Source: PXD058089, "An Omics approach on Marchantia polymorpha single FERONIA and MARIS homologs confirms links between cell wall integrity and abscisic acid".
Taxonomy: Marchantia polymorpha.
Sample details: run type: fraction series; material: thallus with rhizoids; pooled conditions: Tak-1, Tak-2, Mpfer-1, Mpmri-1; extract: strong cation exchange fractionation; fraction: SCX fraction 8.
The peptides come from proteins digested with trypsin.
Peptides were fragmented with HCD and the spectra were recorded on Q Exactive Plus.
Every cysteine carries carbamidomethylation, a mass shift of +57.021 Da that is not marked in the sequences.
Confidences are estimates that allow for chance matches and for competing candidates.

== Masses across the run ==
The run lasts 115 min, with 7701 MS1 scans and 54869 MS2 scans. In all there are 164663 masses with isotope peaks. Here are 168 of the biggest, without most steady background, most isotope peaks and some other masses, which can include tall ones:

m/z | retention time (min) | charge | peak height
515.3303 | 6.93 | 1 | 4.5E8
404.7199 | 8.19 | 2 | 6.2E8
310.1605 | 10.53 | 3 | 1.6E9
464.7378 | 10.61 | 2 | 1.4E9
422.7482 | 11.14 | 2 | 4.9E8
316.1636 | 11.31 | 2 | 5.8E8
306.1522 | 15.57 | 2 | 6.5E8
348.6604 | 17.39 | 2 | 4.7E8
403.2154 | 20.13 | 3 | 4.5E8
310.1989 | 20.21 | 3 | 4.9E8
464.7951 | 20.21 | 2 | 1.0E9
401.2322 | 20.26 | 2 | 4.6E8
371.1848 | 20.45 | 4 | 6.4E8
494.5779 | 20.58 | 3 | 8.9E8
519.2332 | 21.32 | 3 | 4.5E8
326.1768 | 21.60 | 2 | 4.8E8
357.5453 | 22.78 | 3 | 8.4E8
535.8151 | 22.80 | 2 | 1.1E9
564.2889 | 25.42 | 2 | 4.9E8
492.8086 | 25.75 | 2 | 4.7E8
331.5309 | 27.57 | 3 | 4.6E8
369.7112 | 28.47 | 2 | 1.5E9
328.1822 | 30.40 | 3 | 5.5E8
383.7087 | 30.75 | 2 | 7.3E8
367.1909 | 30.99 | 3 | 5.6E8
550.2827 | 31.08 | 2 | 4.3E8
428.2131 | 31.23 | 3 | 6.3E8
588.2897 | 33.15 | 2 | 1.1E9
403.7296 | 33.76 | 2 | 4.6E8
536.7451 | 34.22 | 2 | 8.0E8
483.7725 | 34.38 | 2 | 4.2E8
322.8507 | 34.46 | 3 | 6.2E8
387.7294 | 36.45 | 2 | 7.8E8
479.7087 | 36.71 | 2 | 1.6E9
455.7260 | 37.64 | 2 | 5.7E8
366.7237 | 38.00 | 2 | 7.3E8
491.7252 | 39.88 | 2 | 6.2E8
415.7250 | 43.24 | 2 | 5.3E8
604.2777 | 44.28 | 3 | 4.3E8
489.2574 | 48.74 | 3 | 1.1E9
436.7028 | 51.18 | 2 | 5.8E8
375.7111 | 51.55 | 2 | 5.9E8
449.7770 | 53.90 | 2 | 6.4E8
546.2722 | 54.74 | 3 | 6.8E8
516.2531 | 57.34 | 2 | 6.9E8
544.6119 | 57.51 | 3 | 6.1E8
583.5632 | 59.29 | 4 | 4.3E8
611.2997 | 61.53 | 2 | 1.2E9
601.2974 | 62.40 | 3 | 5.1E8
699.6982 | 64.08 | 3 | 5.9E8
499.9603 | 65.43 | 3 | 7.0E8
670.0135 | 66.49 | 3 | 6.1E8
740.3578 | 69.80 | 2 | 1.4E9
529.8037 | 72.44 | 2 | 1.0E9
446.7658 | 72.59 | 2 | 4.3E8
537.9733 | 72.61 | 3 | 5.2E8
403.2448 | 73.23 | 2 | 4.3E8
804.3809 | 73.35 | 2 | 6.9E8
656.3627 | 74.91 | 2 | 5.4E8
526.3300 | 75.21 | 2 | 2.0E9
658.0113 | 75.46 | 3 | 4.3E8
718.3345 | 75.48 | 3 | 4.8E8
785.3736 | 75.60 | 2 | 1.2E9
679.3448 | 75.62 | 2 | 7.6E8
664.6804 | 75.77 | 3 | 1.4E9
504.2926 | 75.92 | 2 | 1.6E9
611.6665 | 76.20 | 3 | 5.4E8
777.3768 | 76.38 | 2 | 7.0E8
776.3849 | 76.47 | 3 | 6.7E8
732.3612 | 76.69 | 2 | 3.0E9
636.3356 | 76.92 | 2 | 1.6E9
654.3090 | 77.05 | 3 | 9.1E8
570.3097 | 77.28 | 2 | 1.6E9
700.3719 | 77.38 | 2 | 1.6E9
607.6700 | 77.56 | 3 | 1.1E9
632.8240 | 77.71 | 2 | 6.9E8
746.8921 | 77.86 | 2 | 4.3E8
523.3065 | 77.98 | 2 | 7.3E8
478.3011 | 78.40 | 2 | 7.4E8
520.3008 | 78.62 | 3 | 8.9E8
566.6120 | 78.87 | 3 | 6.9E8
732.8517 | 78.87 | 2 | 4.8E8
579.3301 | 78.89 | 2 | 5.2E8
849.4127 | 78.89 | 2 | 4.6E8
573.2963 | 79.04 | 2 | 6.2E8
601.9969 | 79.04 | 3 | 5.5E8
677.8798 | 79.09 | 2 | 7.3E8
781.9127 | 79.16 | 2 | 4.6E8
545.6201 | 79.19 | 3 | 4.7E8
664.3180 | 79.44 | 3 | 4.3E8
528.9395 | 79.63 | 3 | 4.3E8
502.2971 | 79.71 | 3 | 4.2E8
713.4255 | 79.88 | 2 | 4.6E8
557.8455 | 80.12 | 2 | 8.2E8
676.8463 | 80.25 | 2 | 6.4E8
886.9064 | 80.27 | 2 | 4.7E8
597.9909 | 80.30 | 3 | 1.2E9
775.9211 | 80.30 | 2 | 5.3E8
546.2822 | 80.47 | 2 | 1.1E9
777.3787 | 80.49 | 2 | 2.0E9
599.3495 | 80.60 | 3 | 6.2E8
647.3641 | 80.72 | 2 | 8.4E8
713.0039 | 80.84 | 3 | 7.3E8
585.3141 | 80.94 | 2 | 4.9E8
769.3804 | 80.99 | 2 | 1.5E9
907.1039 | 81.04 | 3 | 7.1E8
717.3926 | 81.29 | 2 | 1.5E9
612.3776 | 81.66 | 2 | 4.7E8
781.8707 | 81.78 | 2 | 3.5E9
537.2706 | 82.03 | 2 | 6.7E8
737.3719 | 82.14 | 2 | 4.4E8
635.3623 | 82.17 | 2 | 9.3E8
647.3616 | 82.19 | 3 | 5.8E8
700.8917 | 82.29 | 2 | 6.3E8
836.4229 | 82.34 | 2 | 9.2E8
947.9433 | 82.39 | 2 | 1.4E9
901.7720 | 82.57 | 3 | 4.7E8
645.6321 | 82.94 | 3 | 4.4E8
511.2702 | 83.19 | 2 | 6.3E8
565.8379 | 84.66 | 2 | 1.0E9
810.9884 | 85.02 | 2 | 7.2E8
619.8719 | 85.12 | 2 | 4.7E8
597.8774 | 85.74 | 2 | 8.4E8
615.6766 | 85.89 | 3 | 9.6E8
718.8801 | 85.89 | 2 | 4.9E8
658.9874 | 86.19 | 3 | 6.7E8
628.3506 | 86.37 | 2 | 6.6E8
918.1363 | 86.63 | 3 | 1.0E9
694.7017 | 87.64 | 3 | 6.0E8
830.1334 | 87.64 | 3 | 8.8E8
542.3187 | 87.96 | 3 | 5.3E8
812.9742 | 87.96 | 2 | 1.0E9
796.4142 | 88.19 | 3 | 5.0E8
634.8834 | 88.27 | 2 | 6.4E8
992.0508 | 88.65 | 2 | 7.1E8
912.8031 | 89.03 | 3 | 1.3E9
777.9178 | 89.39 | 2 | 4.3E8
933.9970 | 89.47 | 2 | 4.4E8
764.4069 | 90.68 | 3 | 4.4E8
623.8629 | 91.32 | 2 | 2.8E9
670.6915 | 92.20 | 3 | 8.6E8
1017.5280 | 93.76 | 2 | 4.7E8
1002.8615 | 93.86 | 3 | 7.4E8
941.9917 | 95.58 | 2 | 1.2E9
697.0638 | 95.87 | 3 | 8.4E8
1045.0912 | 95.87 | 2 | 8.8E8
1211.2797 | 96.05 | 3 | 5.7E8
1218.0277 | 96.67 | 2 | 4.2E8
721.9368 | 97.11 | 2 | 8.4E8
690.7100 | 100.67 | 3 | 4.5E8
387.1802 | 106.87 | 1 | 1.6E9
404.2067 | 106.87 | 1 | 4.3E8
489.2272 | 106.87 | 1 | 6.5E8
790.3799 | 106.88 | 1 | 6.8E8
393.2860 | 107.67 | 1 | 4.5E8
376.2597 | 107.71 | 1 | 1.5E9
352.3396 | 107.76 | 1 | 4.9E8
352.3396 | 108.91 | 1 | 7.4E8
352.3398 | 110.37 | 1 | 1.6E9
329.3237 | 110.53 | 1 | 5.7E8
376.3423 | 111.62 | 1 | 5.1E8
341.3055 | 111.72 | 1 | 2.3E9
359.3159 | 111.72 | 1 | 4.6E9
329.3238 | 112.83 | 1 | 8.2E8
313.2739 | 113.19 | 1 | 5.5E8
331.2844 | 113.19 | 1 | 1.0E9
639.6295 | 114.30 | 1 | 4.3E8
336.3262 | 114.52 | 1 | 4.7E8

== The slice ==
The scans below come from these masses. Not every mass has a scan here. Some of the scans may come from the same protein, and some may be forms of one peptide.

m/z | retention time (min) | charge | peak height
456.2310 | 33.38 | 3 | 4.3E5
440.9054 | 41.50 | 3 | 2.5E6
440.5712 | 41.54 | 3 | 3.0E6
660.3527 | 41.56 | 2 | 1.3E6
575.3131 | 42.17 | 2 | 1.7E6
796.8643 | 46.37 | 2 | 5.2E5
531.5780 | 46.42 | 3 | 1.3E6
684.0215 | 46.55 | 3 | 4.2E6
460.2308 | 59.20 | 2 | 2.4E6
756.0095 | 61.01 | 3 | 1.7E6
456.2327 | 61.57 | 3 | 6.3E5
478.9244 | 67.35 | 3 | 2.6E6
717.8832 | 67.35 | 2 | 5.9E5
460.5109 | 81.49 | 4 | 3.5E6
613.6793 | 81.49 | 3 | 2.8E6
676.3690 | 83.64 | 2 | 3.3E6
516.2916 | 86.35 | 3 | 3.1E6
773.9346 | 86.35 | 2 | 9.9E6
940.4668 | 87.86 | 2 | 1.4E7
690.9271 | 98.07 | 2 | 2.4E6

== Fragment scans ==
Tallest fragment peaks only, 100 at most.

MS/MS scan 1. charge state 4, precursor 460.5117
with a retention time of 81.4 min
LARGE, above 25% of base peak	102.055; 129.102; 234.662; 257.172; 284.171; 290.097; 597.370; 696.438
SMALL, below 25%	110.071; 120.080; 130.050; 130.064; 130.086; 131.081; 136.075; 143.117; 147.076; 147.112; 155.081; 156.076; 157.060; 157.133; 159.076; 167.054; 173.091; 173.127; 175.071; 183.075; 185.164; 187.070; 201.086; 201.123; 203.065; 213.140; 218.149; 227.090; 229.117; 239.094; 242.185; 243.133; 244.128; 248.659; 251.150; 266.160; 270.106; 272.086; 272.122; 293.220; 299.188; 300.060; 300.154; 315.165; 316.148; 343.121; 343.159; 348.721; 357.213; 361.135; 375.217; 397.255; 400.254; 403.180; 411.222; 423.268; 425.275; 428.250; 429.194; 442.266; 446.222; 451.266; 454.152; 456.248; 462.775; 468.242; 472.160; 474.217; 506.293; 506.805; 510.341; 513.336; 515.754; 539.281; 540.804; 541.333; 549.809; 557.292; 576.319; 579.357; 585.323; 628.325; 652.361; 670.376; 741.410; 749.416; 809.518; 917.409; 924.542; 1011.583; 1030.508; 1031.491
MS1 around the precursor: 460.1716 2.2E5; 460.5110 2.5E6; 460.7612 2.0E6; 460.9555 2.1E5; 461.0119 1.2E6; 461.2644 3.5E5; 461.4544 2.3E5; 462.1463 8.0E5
Ion assignments: 147.112 = y1+ +K, 284.171 = y2+ +H, 397.255 = y3+ +I, 510.341 = y4+ +L, 597.370 = y5+ +S, 299.188 = y5++, 696.438 = y6+ +V, 348.721 = y6++, 809.518 = y7+ +L, 924.542 = y8+ +D, 462.775 = y8++, 1011.583 = y9+ +S, 506.293 = y9++, 549.809 = y10++ +S, 585.323 = y11++ +A, 242.185 = b2+ +IK, 357.213 = b3+ +D, 428.250 = b4+ +A, 541.333 = b5+ +L, 670.376 = b6+ +E, 741.410 = b7+ +A, 1030.508 = b10+ +SSD, 515.754 = b10++, 129.102 = y1-H2O+, 130.086 = y1-NH3+, 266.160 = y2-H2O+, 579.357 = y5-H2O+, 540.804 = y10-H2O++, 576.319 = y11-H2O++, 411.222 = b4-NH3+, 652.361 = b6-H2O+, 400.254 = a4+, 513.336 = a5+, 456.248 = parent-NH3++++, 131.081 = internal AS-CO, 147.076 = internal SS-CO, 157.060 = internal SS-H2O, 159.076 = internal AS, 173.091 = internal EA-CO, 173.127 = internal SL-CO, 175.071 = internal SS, 183.075 = internal EA-H2O, 187.070 = internal DA, 201.086 = internal EA, 201.123 = internal SL, 203.065 = internal SD, 229.117 = internal DL, 243.133 = internal LE, 244.128 = internal KD, 251.150 = internal IH, 272.086 = internal SSD-H2O, 290.097 = internal SSD, 300.154 = internal DAL, 315.165 = internal KDA, 316.148 = internal SDL, 361.135 = internal ASSD, 403.180 = internal SSDL, 429.194 = internal DALE, 451.266 = internal SLIH, 102.055 = imm E, 110.071 = imm H
Suggested sequence: IKDALEASSDLVSLIHK
Assignment confidence: 99%
Other possibilities: none found
From: Amidase domain-containing protein (AXG93_3719s1340, A0A176VM95)

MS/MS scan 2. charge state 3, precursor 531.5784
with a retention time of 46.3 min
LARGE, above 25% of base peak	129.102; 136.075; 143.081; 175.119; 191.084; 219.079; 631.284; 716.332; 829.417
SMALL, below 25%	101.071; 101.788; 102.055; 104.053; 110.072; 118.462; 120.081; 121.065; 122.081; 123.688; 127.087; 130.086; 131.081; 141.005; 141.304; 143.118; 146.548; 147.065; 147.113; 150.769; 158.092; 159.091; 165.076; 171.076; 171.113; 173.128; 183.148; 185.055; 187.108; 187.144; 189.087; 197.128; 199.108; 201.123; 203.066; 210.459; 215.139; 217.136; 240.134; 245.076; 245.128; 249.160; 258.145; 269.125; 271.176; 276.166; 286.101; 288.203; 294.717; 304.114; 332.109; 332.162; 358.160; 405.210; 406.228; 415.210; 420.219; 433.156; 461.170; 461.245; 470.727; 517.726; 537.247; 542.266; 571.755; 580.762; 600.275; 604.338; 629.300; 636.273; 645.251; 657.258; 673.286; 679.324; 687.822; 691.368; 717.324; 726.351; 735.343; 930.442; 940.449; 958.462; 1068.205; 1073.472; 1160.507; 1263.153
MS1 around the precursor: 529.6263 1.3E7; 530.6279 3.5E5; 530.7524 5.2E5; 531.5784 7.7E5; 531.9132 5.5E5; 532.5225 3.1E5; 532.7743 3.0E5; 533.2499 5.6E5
Ion assignments: 175.119 = y1+ +R, 276.166 = y2+ +T, 405.210 = y3+ +E, 542.266 = y4+ +H, 629.300 = y5+ +S, 716.332 = y6+ +S, 829.417 = y7+ +L, 415.210 = y7++, 958.462 = y8+ +E, 1073.472 = y9+ +D, 537.247 = y9++, 1160.507 = y10+ +S, 580.762 = y10++, 631.284 = y11++ +T, 687.822 = y12++ +L, 219.079 = b2+ +SM, 332.162 = b3+ +L, 158.092 = y1-NH3+, 940.449 = y8-H2O+, 470.727 = y8-H2O++, 571.755 = y10-H2O++, 679.324 = y12-NH3++, 191.084 = a2+, 171.076 = internal TS-H2O, 173.128 = internal LS-CO, 185.055 = internal SD-H2O, 187.144 = internal LT-CO, 189.087 = internal TS, 197.128 = internal LT-H2O, 201.123 = internal LS, 203.066 = internal SD, 215.139 = internal LT, 245.076 = internal DE, 286.101 = internal TSD-H2O, 304.114 = internal TSD, 332.109 = internal SDE, 358.160 = internal DEL, 433.156 = internal TSDE, 102.055 = imm E, 104.053 = imm M, 110.072 = imm H
Suggested sequence: SMLTSDELSSHETR
Assignment confidence: 99%
Other possibilities: none found
From: Cyclic nucleotide-binding domain-containing protein (Mp_1g00840, A0AAF6AK29)

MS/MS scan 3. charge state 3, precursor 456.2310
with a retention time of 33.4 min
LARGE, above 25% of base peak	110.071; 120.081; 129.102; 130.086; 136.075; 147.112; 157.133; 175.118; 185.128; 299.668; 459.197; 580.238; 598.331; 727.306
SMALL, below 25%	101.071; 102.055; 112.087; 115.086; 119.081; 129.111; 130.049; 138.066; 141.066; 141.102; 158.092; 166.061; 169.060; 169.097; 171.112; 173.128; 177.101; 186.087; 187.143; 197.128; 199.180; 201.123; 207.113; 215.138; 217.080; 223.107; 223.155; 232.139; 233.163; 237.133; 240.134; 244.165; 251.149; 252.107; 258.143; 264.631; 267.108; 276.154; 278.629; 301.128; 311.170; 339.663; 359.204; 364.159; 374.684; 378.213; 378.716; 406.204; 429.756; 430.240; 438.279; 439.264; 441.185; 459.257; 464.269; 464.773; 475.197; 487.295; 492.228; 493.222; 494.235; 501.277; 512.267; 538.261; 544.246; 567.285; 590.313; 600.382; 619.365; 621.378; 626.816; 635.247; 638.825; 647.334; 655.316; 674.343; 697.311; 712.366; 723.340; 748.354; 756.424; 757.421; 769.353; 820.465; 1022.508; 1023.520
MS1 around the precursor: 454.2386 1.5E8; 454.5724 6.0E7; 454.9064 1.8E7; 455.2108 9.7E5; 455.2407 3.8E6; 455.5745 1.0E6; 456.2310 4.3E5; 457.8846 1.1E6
Ion assignments: 175.118 = y1+ +R, 359.204 = y3+ +PS, 430.240 = y4+ +A, 501.277 = y5+ +A, 598.331 = y6+ +P, 299.668 = y6++, 712.366 = y7+ +N, 301.128 = b2+ +HY, 459.197 = b4+ +GT, 278.629 = b5++ +P, 655.316 = b6+ +V, 769.353 = b7+ +N, 158.092 = y1-NH3+, 207.113 = y4-NH3++, 441.185 = b4-H2O+, 240.134 = internal PAA, 311.170 = internal PVN, 110.071 = imm H, 112.087 = imm R-NH3, 136.075 = imm Y
Suggested sequence: HYGTPVNPAAPSR
Assignment confidence: 90%
Other possibilities: none found
From: Amidase domain-containing protein (AXG93_3719s1340, A0A176VM95)

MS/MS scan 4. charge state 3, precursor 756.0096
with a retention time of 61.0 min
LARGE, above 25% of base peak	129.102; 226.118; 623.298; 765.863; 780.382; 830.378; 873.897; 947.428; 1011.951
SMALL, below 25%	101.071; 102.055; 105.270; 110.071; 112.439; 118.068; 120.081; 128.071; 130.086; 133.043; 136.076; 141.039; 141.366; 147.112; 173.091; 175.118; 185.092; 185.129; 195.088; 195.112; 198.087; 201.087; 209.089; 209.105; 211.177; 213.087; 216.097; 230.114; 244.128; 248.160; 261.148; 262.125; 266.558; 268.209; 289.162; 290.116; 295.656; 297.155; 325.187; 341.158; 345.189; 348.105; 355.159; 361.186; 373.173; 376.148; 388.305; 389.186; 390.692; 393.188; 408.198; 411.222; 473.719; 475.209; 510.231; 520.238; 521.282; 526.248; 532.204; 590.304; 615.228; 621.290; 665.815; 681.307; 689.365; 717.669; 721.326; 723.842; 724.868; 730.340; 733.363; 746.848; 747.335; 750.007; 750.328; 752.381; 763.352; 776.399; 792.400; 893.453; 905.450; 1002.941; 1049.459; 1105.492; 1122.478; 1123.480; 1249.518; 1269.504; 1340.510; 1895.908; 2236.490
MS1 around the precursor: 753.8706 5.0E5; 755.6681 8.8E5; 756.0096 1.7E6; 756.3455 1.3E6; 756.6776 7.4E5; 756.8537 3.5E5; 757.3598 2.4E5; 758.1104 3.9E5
Ion assignments: 175.118 = y1+ +R, 289.162 = y2+ +N, 665.815 = y11++, 730.340 = y12++ +E, 765.863 = y13++ +A, 830.378 = y14++ +E, 873.897 = y15++ +S, 947.428 = y16++ +F, 1011.951 = y17++ +E, 717.669 = y18+++ +K, 244.128 = b2+ +DK, 373.173 = b3+ +E, 520.238 = b4+ +F, 1002.941 = y17-H2O++, 226.118 = b2-H2O+, 355.159 = b3-H2O+, 750.007 = parent-H2O+++, 750.328 = parent-NH3+++, 173.091 = internal EA-CO, 185.129 = internal AL, 201.087 = internal EA, 101.071 = imm Q, 102.055 = imm E, 120.081 = imm F
Suggested sequence: DKEFSEAEGALEQEREENR
Assignment confidence: 99%
Other possibilities: none found
From: Uncharacterized protein (AXG93_872s1220, A0A176VL78)

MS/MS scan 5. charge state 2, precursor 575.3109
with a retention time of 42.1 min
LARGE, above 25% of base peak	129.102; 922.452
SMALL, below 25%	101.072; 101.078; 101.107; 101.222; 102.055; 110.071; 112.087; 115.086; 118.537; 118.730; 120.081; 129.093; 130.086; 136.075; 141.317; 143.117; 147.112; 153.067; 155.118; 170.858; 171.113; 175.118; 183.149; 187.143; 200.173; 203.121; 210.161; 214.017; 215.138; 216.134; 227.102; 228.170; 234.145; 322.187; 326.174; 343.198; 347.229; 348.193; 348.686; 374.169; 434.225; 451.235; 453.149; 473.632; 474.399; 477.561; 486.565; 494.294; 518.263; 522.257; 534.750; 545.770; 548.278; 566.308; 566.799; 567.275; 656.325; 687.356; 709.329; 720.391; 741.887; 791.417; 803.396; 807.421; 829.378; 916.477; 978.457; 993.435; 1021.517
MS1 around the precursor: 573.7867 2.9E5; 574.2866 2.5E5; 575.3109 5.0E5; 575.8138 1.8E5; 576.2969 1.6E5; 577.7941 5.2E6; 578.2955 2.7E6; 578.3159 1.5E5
Ion assignments: 147.112 = y1+ +K, 234.145 = y2+ +S, 347.229 = y3+ +L, 494.294 = y4+ +F, 720.391 = y6+ +PE, 807.421 = y7+ +S, 922.452 = y8+ +D, 1021.517 = y9+ +V, 228.170 = b2+ +KV, 343.198 = b3+ +D, 656.325 = b6+ +SPE, 803.396 = b7+ +F, 916.477 = b8+ +L, 129.102 = y1-H2O+, 130.086 = y1-NH3+, 216.134 = y2-H2O+, 210.161 = b2-H2O+, 326.174 = b3-NH3+, 101.107 = a1+, 200.173 = a2+, 566.308 = parent-H2O++, 566.799 = parent-NH3++, 348.193 = internal FLS, 374.169 = internal PEF, 102.055 = imm E, 120.081 = imm F
Suggested sequence: KVDSPEFLSK
Assignment confidence: 99%
Other possibilities: none found
From: Uncharacterized protein (AXG93_872s1220, A0A176VL78)

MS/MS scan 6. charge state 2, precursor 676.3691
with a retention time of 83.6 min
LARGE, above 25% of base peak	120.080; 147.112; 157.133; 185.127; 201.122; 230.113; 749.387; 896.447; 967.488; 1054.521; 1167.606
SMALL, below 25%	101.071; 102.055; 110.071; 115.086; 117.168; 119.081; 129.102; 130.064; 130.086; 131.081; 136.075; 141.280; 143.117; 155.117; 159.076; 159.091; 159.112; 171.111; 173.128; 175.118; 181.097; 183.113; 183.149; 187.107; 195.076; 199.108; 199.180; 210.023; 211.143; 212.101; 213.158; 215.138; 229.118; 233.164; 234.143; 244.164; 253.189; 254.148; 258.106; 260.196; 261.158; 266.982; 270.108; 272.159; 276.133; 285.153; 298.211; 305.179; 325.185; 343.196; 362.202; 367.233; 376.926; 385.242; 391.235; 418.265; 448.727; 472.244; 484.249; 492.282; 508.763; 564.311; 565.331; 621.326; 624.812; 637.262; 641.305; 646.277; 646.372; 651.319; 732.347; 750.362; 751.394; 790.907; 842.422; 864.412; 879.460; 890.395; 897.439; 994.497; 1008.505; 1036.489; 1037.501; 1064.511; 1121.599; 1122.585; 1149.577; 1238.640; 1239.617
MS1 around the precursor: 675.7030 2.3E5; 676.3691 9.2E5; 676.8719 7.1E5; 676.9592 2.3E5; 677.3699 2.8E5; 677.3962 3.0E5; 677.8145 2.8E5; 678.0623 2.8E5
Ion assignments: 147.112 = y1+ +K, 260.196 = y2+ +L, 391.235 = y3+ +M, 492.282 = y4+ +T, 621.326 = y5+ +E, 749.387 = y6+ +Q, 896.447 = y7+ +F, 448.727 = y7++, 967.488 = y8+ +A, 484.249 = y8++, 1054.521 = y9+ +S, 1167.606 = y10+ +L, 1238.640 = y11+ +A, 185.127 = b2+ +LA, 298.211 = b3+ +L, 385.242 = b4+ +S, 129.102 = y1-H2O+, 130.086 = y1-NH3+, 732.347 = y6-NH3+, 1037.501 = y9-NH3+, 1149.577 = y10-H2O+, 367.233 = b4-H2O+, 157.133 = a2+, 131.081 = internal SA-CO, 159.076 = internal SA, 173.128 = internal LS-CO, 183.113 = internal LS-H2O, 201.122 = internal LS, 230.113 = internal QE-CO, 254.148 = internal ALS-H2O, 258.106 = internal QE, 272.159 = internal ALS, 276.133 = internal FQ, 343.196 = internal ALSA, 101.071 = imm Q, 102.055 = imm E, 120.080 = imm F
Suggested sequence: LALSAFQETMLK
Assignment confidence: 99%
Other possibilities: none found
From: Aromatic amino acid beta-eliminating lyase/threonine aldolase domain-containing protein (AXG93_2145s1740, A0A176W0A1)

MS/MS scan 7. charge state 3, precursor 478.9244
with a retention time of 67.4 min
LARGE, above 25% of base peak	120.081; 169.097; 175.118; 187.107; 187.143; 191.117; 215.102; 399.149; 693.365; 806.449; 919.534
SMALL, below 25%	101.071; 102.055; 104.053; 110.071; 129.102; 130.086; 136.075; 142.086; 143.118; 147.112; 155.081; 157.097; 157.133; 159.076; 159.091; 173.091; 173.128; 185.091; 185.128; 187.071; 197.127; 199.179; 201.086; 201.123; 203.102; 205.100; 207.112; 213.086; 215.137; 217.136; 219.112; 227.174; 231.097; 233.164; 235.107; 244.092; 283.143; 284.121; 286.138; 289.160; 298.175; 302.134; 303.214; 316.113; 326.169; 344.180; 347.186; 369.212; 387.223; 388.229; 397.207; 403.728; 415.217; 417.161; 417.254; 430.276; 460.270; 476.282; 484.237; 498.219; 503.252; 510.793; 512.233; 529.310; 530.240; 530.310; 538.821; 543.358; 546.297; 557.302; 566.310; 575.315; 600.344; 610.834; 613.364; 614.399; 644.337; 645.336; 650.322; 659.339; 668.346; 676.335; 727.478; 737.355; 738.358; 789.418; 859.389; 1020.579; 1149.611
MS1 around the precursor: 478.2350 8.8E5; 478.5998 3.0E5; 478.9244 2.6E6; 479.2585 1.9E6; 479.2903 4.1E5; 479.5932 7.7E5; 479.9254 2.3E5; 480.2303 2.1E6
Ion assignments: 175.118 = y1+ +R, 303.214 = y2+ +K, 417.254 = y3+ +N, 546.297 = y4+ +E, 693.365 = y5+ +F, 347.186 = y5++, 806.449 = y6+ +I, 403.728 = y6++, 919.534 = y7+ +I, 460.270 = y7++, 1020.579 = y8+ +T, 510.793 = y8++, 575.315 = y9++ +E, 610.834 = y10++ +A, 668.346 = y11++ +D, 215.102 = b2+ +VD, 286.138 = b3+ +A, 676.335 = y5-NH3+, 789.418 = y6-NH3+, 566.310 = y9-H2O++, 659.339 = y11-H2O++, 498.219 = b5-H2O+, 187.107 = a2+, 159.076 = internal DA-CO, 173.091 = internal AE-CO, 187.071 = internal DA, 187.143 = internal TI-CO, 197.127 = internal TI-H2O, 199.179 = internal II-CO, 201.086 = internal AE, 203.102 = internal ET-CO, 213.086 = internal ET-H2O, 215.137 = internal TI, 227.174 = internal II, 231.097 = internal ET, 244.092 = internal EN, 284.121 = internal AET-H2O, 302.134 = internal AET, 316.113 = internal DAE, 326.169 = internal ETI-H2O, 344.180 = internal ETI, 415.217 = internal AETI, 417.161 = internal DAET, 102.055 = imm E, 120.081 = imm F
Suggested sequence: VDAETIIFENKR
Assignment confidence: 99%
Other possibilities: none found
From: Flotillin-like (AXG93_2189s1440, A0A176WQW6)

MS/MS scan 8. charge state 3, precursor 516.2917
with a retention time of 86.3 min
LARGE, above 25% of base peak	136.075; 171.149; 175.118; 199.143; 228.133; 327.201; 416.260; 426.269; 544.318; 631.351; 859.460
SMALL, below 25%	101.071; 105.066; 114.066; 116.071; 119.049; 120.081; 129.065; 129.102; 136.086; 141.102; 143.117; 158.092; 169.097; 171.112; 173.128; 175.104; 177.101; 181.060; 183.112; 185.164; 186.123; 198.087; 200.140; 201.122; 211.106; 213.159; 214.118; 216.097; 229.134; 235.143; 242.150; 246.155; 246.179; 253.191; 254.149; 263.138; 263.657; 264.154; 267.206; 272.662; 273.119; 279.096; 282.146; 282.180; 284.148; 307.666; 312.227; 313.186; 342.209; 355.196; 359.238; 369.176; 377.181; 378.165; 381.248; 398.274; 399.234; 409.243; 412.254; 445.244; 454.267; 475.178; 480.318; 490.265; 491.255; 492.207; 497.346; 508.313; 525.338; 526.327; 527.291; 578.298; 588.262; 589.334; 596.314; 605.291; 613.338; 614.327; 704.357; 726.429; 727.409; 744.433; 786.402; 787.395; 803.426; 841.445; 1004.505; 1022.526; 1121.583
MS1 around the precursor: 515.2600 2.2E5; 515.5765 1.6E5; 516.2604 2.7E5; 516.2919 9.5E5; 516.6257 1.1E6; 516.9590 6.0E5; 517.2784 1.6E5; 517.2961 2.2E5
Ion assignments: 175.118 = y1+ +R, 246.155 = y2+ +A, 359.238 = y3+ +L, 416.260 = y4+ +G, 544.318 = y5+ +Q, 272.662 = y5++, 631.351 = y6+ +S, 744.433 = y7+ +L, 859.460 = y8+ +D, 1022.526 = y9+ +Y, 1121.583 = y10+ +V, 199.143 = b2+ +VV, 312.227 = b3+ +L, 426.269 = b4+ +N, 525.338 = b5+ +V, 803.426 = b7+ +YD, 158.092 = y1-NH3+, 342.209 = y3-NH3+, 399.234 = y4-NH3+, 527.291 = y5-NH3+, 613.338 = y6-H2O+, 614.327 = y6-NH3+, 307.666 = y6-NH3++, 726.429 = y7-H2O+, 727.409 = y7-NH3+, 841.445 = y8-H2O+, 1004.505 = y9-H2O+, 409.243 = b4-NH3+, 508.313 = b5-NH3+, 786.402 = b7-NH3+, 171.149 = a2+, 398.274 = a4+, 497.346 = a5+, 143.117 = internal GL-CO, 171.112 = internal GL, 173.128 = internal LS-CO, 183.112 = internal LS-H2O, 185.164 = internal VL-CO, 186.123 = internal NV-CO, 198.087 = internal SQ-H2O, 200.140 = internal LN-CO, 201.122 = internal LS, 213.159 = internal VL, 214.118 = internal NV, 216.097 = internal SQ, 228.133 = internal LN, 235.143 = internal VY-CO, 242.150 = internal GLA, 263.138 = internal VY, 273.119 = internal SQG, 279.096 = internal YD, 327.201 = internal VLN, 377.181 = internal NVY, 378.165 = internal VYD, 490.265 = internal LNVY, 492.207 = internal NVYD, 101.071 = imm Q, 136.075 = imm Y
Suggested sequence: VVLNVYDLSQGLAR
Assignment confidence: 99%
Other possibilities: none found
From: PPPDE domain-containing protein (AXG93_167s1330, A0A176WQP1)

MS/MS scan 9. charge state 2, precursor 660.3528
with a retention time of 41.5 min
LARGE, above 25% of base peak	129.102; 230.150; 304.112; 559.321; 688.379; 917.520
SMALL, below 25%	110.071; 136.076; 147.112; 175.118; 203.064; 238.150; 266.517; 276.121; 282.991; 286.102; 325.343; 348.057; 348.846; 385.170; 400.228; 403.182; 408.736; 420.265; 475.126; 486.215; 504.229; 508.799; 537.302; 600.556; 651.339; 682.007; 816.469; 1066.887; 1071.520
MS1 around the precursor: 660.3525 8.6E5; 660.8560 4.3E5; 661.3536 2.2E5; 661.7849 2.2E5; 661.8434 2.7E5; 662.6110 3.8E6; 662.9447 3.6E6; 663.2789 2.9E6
Ion assignments: 175.118 = y1+ +R, 688.379 = y6+, 816.469 = y7+ +K, 408.736 = y7++, 917.520 = y8+ +T, 508.799 = y9++ +V, 559.321 = y10++ +T, 203.064 = b2+ +SD, 304.112 = b3+ +T, 403.182 = b4+ +V, 504.229 = b5+ +T, 400.228 = y7-NH3++, 286.102 = b3-H2O+, 385.170 = b4-H2O+, 486.215 = b5-H2O+, 276.121 = a3+, 651.339 = parent-H2O++, 230.150 = internal TK
Suggested sequence: SDTVTKPTALMR
Assignment confidence: 99%
Other possibilities: none found
From: Aromatic amino acid beta-eliminating lyase/threonine aldolase domain-containing protein (AXG93_2145s1740, A0A176W0A1)

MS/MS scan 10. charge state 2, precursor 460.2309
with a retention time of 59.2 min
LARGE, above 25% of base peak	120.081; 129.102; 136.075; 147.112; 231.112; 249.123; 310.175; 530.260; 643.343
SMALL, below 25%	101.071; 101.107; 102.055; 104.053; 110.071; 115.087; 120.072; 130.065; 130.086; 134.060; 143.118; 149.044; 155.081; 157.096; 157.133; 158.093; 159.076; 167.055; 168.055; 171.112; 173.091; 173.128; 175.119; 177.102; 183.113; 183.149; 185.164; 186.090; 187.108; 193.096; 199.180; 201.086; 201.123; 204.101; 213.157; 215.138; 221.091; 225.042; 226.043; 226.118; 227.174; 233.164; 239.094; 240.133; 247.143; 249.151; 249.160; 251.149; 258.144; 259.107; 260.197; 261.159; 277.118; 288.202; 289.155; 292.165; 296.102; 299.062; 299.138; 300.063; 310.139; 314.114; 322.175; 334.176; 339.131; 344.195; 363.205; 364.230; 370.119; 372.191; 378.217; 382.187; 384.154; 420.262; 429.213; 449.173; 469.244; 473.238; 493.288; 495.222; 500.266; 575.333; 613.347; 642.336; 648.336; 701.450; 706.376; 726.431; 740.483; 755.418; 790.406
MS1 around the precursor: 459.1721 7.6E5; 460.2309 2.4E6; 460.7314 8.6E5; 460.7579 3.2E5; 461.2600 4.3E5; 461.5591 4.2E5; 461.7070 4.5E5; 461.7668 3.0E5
Ion assignments: 147.112 = y1+ +K, 310.175 = y2+ +Y, 473.238 = y3+ +Y, 530.260 = y4+ +G, 643.343 = y5+ +L, 322.175 = y5++, 790.406 = y6+ +F, 277.118 = b2+ +EF, 129.102 = y1-H2O+, 130.086 = y1-NH3+, 292.165 = y2-H2O+, 259.107 = b2-H2O+, 372.191 = b3-H2O+, 429.213 = b4-H2O+, 102.055 = a1+, 249.123 = a2+, 143.118 = internal LG-CO, 171.112 = internal LG, 193.096 = internal GY-CO, 221.091 = internal GY, 233.164 = internal FL-CO, 261.159 = internal FL, 334.176 = internal LGY, 384.154 = internal GYY, 101.107 = imm K, 120.081 = imm F, 136.075 = imm Y
Suggested sequence: EFLGYYK
Assignment confidence: 98%
Other possibilities: none found
From: Amidase domain-containing protein (AXG93_3719s1340, A0A176VM95)

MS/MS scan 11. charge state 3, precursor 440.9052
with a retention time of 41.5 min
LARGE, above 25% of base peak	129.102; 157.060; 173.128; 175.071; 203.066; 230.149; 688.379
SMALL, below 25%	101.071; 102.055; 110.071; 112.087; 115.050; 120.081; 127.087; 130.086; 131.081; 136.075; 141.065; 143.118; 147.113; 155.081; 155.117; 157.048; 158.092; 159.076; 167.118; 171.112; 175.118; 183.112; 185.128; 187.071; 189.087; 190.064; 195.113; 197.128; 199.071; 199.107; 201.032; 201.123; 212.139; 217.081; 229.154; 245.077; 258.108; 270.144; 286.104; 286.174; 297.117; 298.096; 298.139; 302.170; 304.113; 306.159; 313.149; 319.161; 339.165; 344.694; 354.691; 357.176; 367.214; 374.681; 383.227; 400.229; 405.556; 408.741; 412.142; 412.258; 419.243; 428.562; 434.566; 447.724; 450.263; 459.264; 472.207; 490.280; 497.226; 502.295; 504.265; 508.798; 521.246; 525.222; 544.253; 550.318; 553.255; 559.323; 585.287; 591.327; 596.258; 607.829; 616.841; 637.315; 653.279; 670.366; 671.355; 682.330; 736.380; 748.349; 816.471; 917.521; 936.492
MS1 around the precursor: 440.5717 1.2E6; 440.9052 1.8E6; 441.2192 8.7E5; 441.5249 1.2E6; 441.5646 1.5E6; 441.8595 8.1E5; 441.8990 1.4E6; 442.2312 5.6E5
Ion assignments: 175.118 = y1+ +R, 306.159 = y2+ +M, 419.243 = y3+ +L, 490.280 = y4+ +A, 591.327 = y5+ +T, 688.379 = y6+ +P, 344.694 = y6++, 816.471 = y7+ +K, 408.741 = y7++, 917.521 = y8+ +T, 459.264 = y8++, 508.798 = y9++ +V, 559.323 = y10++ +T, 616.841 = y11++ +D, 203.066 = b2+ +SD, 304.113 = b3+ +T, 158.092 = y1-NH3+, 670.366 = y6-H2O+, 671.355 = y6-NH3+, 400.229 = y7-NH3++, 450.263 = y8-H2O++, 550.318 = y10-H2O++, 607.829 = y11-H2O++, 286.104 = b3-H2O+, 175.071 = a2+, 434.566 = parent-H2O+++, 270.144 = internal PTA, 286.174 = internal TAL, 302.170 = internal TVT, 383.227 = internal PTAL, 112.087 = imm R-NH3
Suggested sequence: SDTVTKPTALMR picked at isotope +1
Assignment confidence: 99%
Other possibilities: none found
From: Aromatic amino acid beta-eliminating lyase/threonine aldolase domain-containing protein (AXG93_2145s1740, A0A176W0A1)

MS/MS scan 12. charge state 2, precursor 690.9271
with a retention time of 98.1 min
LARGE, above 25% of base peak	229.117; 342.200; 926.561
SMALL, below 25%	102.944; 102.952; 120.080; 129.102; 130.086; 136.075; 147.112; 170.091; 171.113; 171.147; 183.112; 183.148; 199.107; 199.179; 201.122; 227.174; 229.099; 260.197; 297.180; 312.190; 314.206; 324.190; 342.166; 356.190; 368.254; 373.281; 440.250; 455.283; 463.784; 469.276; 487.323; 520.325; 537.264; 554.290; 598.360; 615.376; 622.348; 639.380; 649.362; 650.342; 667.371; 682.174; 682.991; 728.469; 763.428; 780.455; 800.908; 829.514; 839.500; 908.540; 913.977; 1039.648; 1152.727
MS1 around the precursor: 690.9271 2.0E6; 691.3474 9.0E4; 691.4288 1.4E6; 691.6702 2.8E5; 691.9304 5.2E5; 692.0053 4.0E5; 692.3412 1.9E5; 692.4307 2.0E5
Ion assignments: 147.112 = y1+ +K, 260.197 = y2+ +L, 373.281 = y3+ +L, 487.323 = y4+ +N, 615.376 = y5+ +Q, 728.469 = y6+ +I, 829.514 = y7+ +T, 926.561 = y8+ +P, 463.784 = y8++, 1039.648 = y9+ +L, 520.325 = y9++, 1152.727 = y10+ +L, 229.117 = b2+ +DL, 342.200 = b3+ +L, 455.283 = b4+ +L, 129.102 = y1-H2O+, 130.086 = y1-NH3+, 598.360 = y5-NH3+, 908.540 = y8-H2O+, 324.190 = b3-H2O+, 201.122 = a2+, 314.206 = a3+, 171.113 = internal PT-CO, 199.107 = internal PT, 199.179 = internal LL-CO, 227.174 = internal LL, 312.190 = internal LPT, 356.190 = internal IQN, 440.250 = internal PTIQ, 469.276 = internal IQNL, 554.290 = internal PTIQN, 667.371 = internal PTIQNL
Suggested sequence: DLLLPTIQNLLK
Assignment confidence: 99%
Other possibilities: none found
From: Cyclic nucleotide-binding domain-containing protein (Mp_1g00840, A0AAF6AK29)

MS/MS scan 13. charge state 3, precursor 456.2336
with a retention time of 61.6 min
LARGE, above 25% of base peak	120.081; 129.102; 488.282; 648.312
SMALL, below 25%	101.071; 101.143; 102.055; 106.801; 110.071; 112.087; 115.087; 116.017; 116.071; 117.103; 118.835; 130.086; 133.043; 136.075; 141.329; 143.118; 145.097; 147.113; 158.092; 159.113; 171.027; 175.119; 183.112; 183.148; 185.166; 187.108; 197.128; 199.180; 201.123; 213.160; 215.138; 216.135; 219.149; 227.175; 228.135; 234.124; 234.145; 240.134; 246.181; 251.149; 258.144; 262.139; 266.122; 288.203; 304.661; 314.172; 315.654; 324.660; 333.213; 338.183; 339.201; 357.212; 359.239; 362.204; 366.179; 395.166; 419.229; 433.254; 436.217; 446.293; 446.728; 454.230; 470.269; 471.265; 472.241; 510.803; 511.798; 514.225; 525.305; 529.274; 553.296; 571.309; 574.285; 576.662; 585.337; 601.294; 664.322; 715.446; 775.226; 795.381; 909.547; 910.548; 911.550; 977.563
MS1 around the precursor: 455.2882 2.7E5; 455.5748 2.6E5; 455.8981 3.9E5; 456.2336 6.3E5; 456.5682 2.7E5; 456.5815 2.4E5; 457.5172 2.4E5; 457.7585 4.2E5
Ion assignments: 175.119 = y1+ +R, 288.203 = y2+ +I, 359.239 = y3+ +A, 488.282 = y4+ +E, 648.312 = y5+ +C, 324.660 = y5++, 795.381 = y6+ +F, 258.144 = b2+ +EK, 357.212 = b3+ +V, 472.241 = b4+ +D, 571.309 = b5+ +V, 158.092 = y1-NH3+, 470.269 = y4-H2O+, 315.654 = y5-H2O++, 240.134 = b2-H2O+, 339.201 = b3-H2O+, 454.230 = b4-H2O+, 553.296 = b5-H2O+, 102.055 = a1+, 314.172 = internal VDV, 112.087 = imm R-NH3, 120.081 = imm F, 133.043 = imm C(cam)
Suggested sequence: EKVDVFCEAIR picked at isotope +1
Assignment confidence: 99%
Other possibilities: none found
From: Cyclic nucleotide-binding domain-containing protein (Mp_1g00840, A0AAF6AK29)

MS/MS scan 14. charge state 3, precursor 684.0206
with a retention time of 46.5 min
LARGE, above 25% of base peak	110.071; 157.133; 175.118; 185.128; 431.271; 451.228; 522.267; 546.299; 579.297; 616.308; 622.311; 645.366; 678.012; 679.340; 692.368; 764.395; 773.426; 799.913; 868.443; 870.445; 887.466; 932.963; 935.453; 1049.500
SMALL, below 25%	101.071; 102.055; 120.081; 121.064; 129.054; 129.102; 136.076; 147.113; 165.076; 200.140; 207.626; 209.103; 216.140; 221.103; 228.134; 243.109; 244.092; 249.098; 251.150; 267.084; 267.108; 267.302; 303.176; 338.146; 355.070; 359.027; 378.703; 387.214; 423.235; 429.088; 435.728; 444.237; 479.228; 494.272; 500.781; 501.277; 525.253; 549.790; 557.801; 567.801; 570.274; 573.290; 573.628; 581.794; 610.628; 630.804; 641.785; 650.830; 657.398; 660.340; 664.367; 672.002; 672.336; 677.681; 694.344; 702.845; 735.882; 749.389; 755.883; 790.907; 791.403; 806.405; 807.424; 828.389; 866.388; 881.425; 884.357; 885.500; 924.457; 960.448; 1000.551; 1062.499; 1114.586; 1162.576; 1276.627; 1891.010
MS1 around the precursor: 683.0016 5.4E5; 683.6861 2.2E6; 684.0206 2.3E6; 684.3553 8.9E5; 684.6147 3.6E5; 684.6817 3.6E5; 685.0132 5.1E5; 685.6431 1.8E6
Ion assignments: no ion series assigned
Suggested sequence: unassigned

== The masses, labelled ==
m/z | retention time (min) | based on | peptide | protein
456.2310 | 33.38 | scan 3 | HYGTPVNPAAPSR | Amidase domain-containing protein (A0A176VM95)
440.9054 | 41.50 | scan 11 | SDTVTKPTALMR picked at isotope +1 | Aromatic amino acid beta-eliminating lyase/threonine aldolase domain-containing protein (A0A176W0A1)
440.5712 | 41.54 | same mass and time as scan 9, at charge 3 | SDTVTKPTALMR | Aromatic amino acid beta-eliminating lyase/threonine aldolase domain-containing protein (A0A176W0A1)
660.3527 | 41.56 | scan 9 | SDTVTKPTALMR | Aromatic amino acid beta-eliminating lyase/threonine aldolase domain-containing protein (A0A176W0A1)
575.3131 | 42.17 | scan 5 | KVDSPEFLSK | Uncharacterized protein (A0A176VL78)
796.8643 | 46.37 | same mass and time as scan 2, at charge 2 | SMLTSDELSSHETR | Cyclic nucleotide-binding domain-containing protein (A0AAF6AK29)
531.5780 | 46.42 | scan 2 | SMLTSDELSSHETR | Cyclic nucleotide-binding domain-containing protein (A0AAF6AK29)
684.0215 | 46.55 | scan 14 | no label | -
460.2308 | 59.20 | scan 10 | EFLGYYK | Amidase domain-containing protein (A0A176VM95)
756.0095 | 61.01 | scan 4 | DKEFSEAEGALEQEREENR | Uncharacterized protein (A0A176VL78)
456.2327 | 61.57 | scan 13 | EKVDVFCEAIR picked at isotope +1 | Cyclic nucleotide-binding domain-containing protein (A0AAF6AK29)
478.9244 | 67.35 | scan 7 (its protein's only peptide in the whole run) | VDAETIIFENKR | Flotillin-like (A0A176WQW6) (rests on one peptide)
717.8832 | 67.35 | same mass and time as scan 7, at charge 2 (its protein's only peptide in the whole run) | VDAETIIFENKR | Flotillin-like (A0A176WQW6) (rests on one peptide)
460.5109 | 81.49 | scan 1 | IKDALEASSDLVSLIHK | Amidase domain-containing protein (A0A176VM95)
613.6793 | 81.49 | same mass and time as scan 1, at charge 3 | IKDALEASSDLVSLIHK | Amidase domain-containing protein (A0A176VM95)
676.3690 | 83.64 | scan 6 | LALSAFQETMLK | Aromatic amino acid beta-eliminating lyase/threonine aldolase domain-containing protein (A0A176W0A1)
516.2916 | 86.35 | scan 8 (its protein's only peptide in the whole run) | VVLNVYDLSQGLAR | PPPDE domain-containing protein (A0A176WQP1) (rests on one peptide)
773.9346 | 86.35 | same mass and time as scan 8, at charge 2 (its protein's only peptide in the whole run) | VVLNVYDLSQGLAR | PPPDE domain-containing protein (A0A176WQP1) (rests on one peptide)
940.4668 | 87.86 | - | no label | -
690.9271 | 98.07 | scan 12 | DLLLPTIQNLLK | Cyclic nucleotide-binding domain-containing protein (A0AAF6AK29)

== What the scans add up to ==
- Scans 1, 3 and 10: 3 peptides of Amidase domain-containing protein (AXG93_3719s1340, A0A176VM95). These scans cover residues 210-222, 419-435 and 635-641 of its 673 residues.
- Scans 2, 12 and 13: 3 peptides of Cyclic nucleotide-binding domain-containing protein (Mp_1g00840, A0AAF6AK29). These scans cover residues 363-376, 978-988 and 1002-1013 of its 1106 residues.
- Scans 4 and 5: 2 peptides of Uncharacterized protein (AXG93_872s1220, A0A176VL78). These scans cover residues 37-55 and 90-99 of its 249 residues.
- Scans 6, 9 and 11: 2 peptides of Aromatic amino acid beta-eliminating lyase/threonine aldolase domain-containing protein (AXG93_2145s1740, A0A176W0A1). These scans cover residues 58-69 and 387-398 of its 410 residues.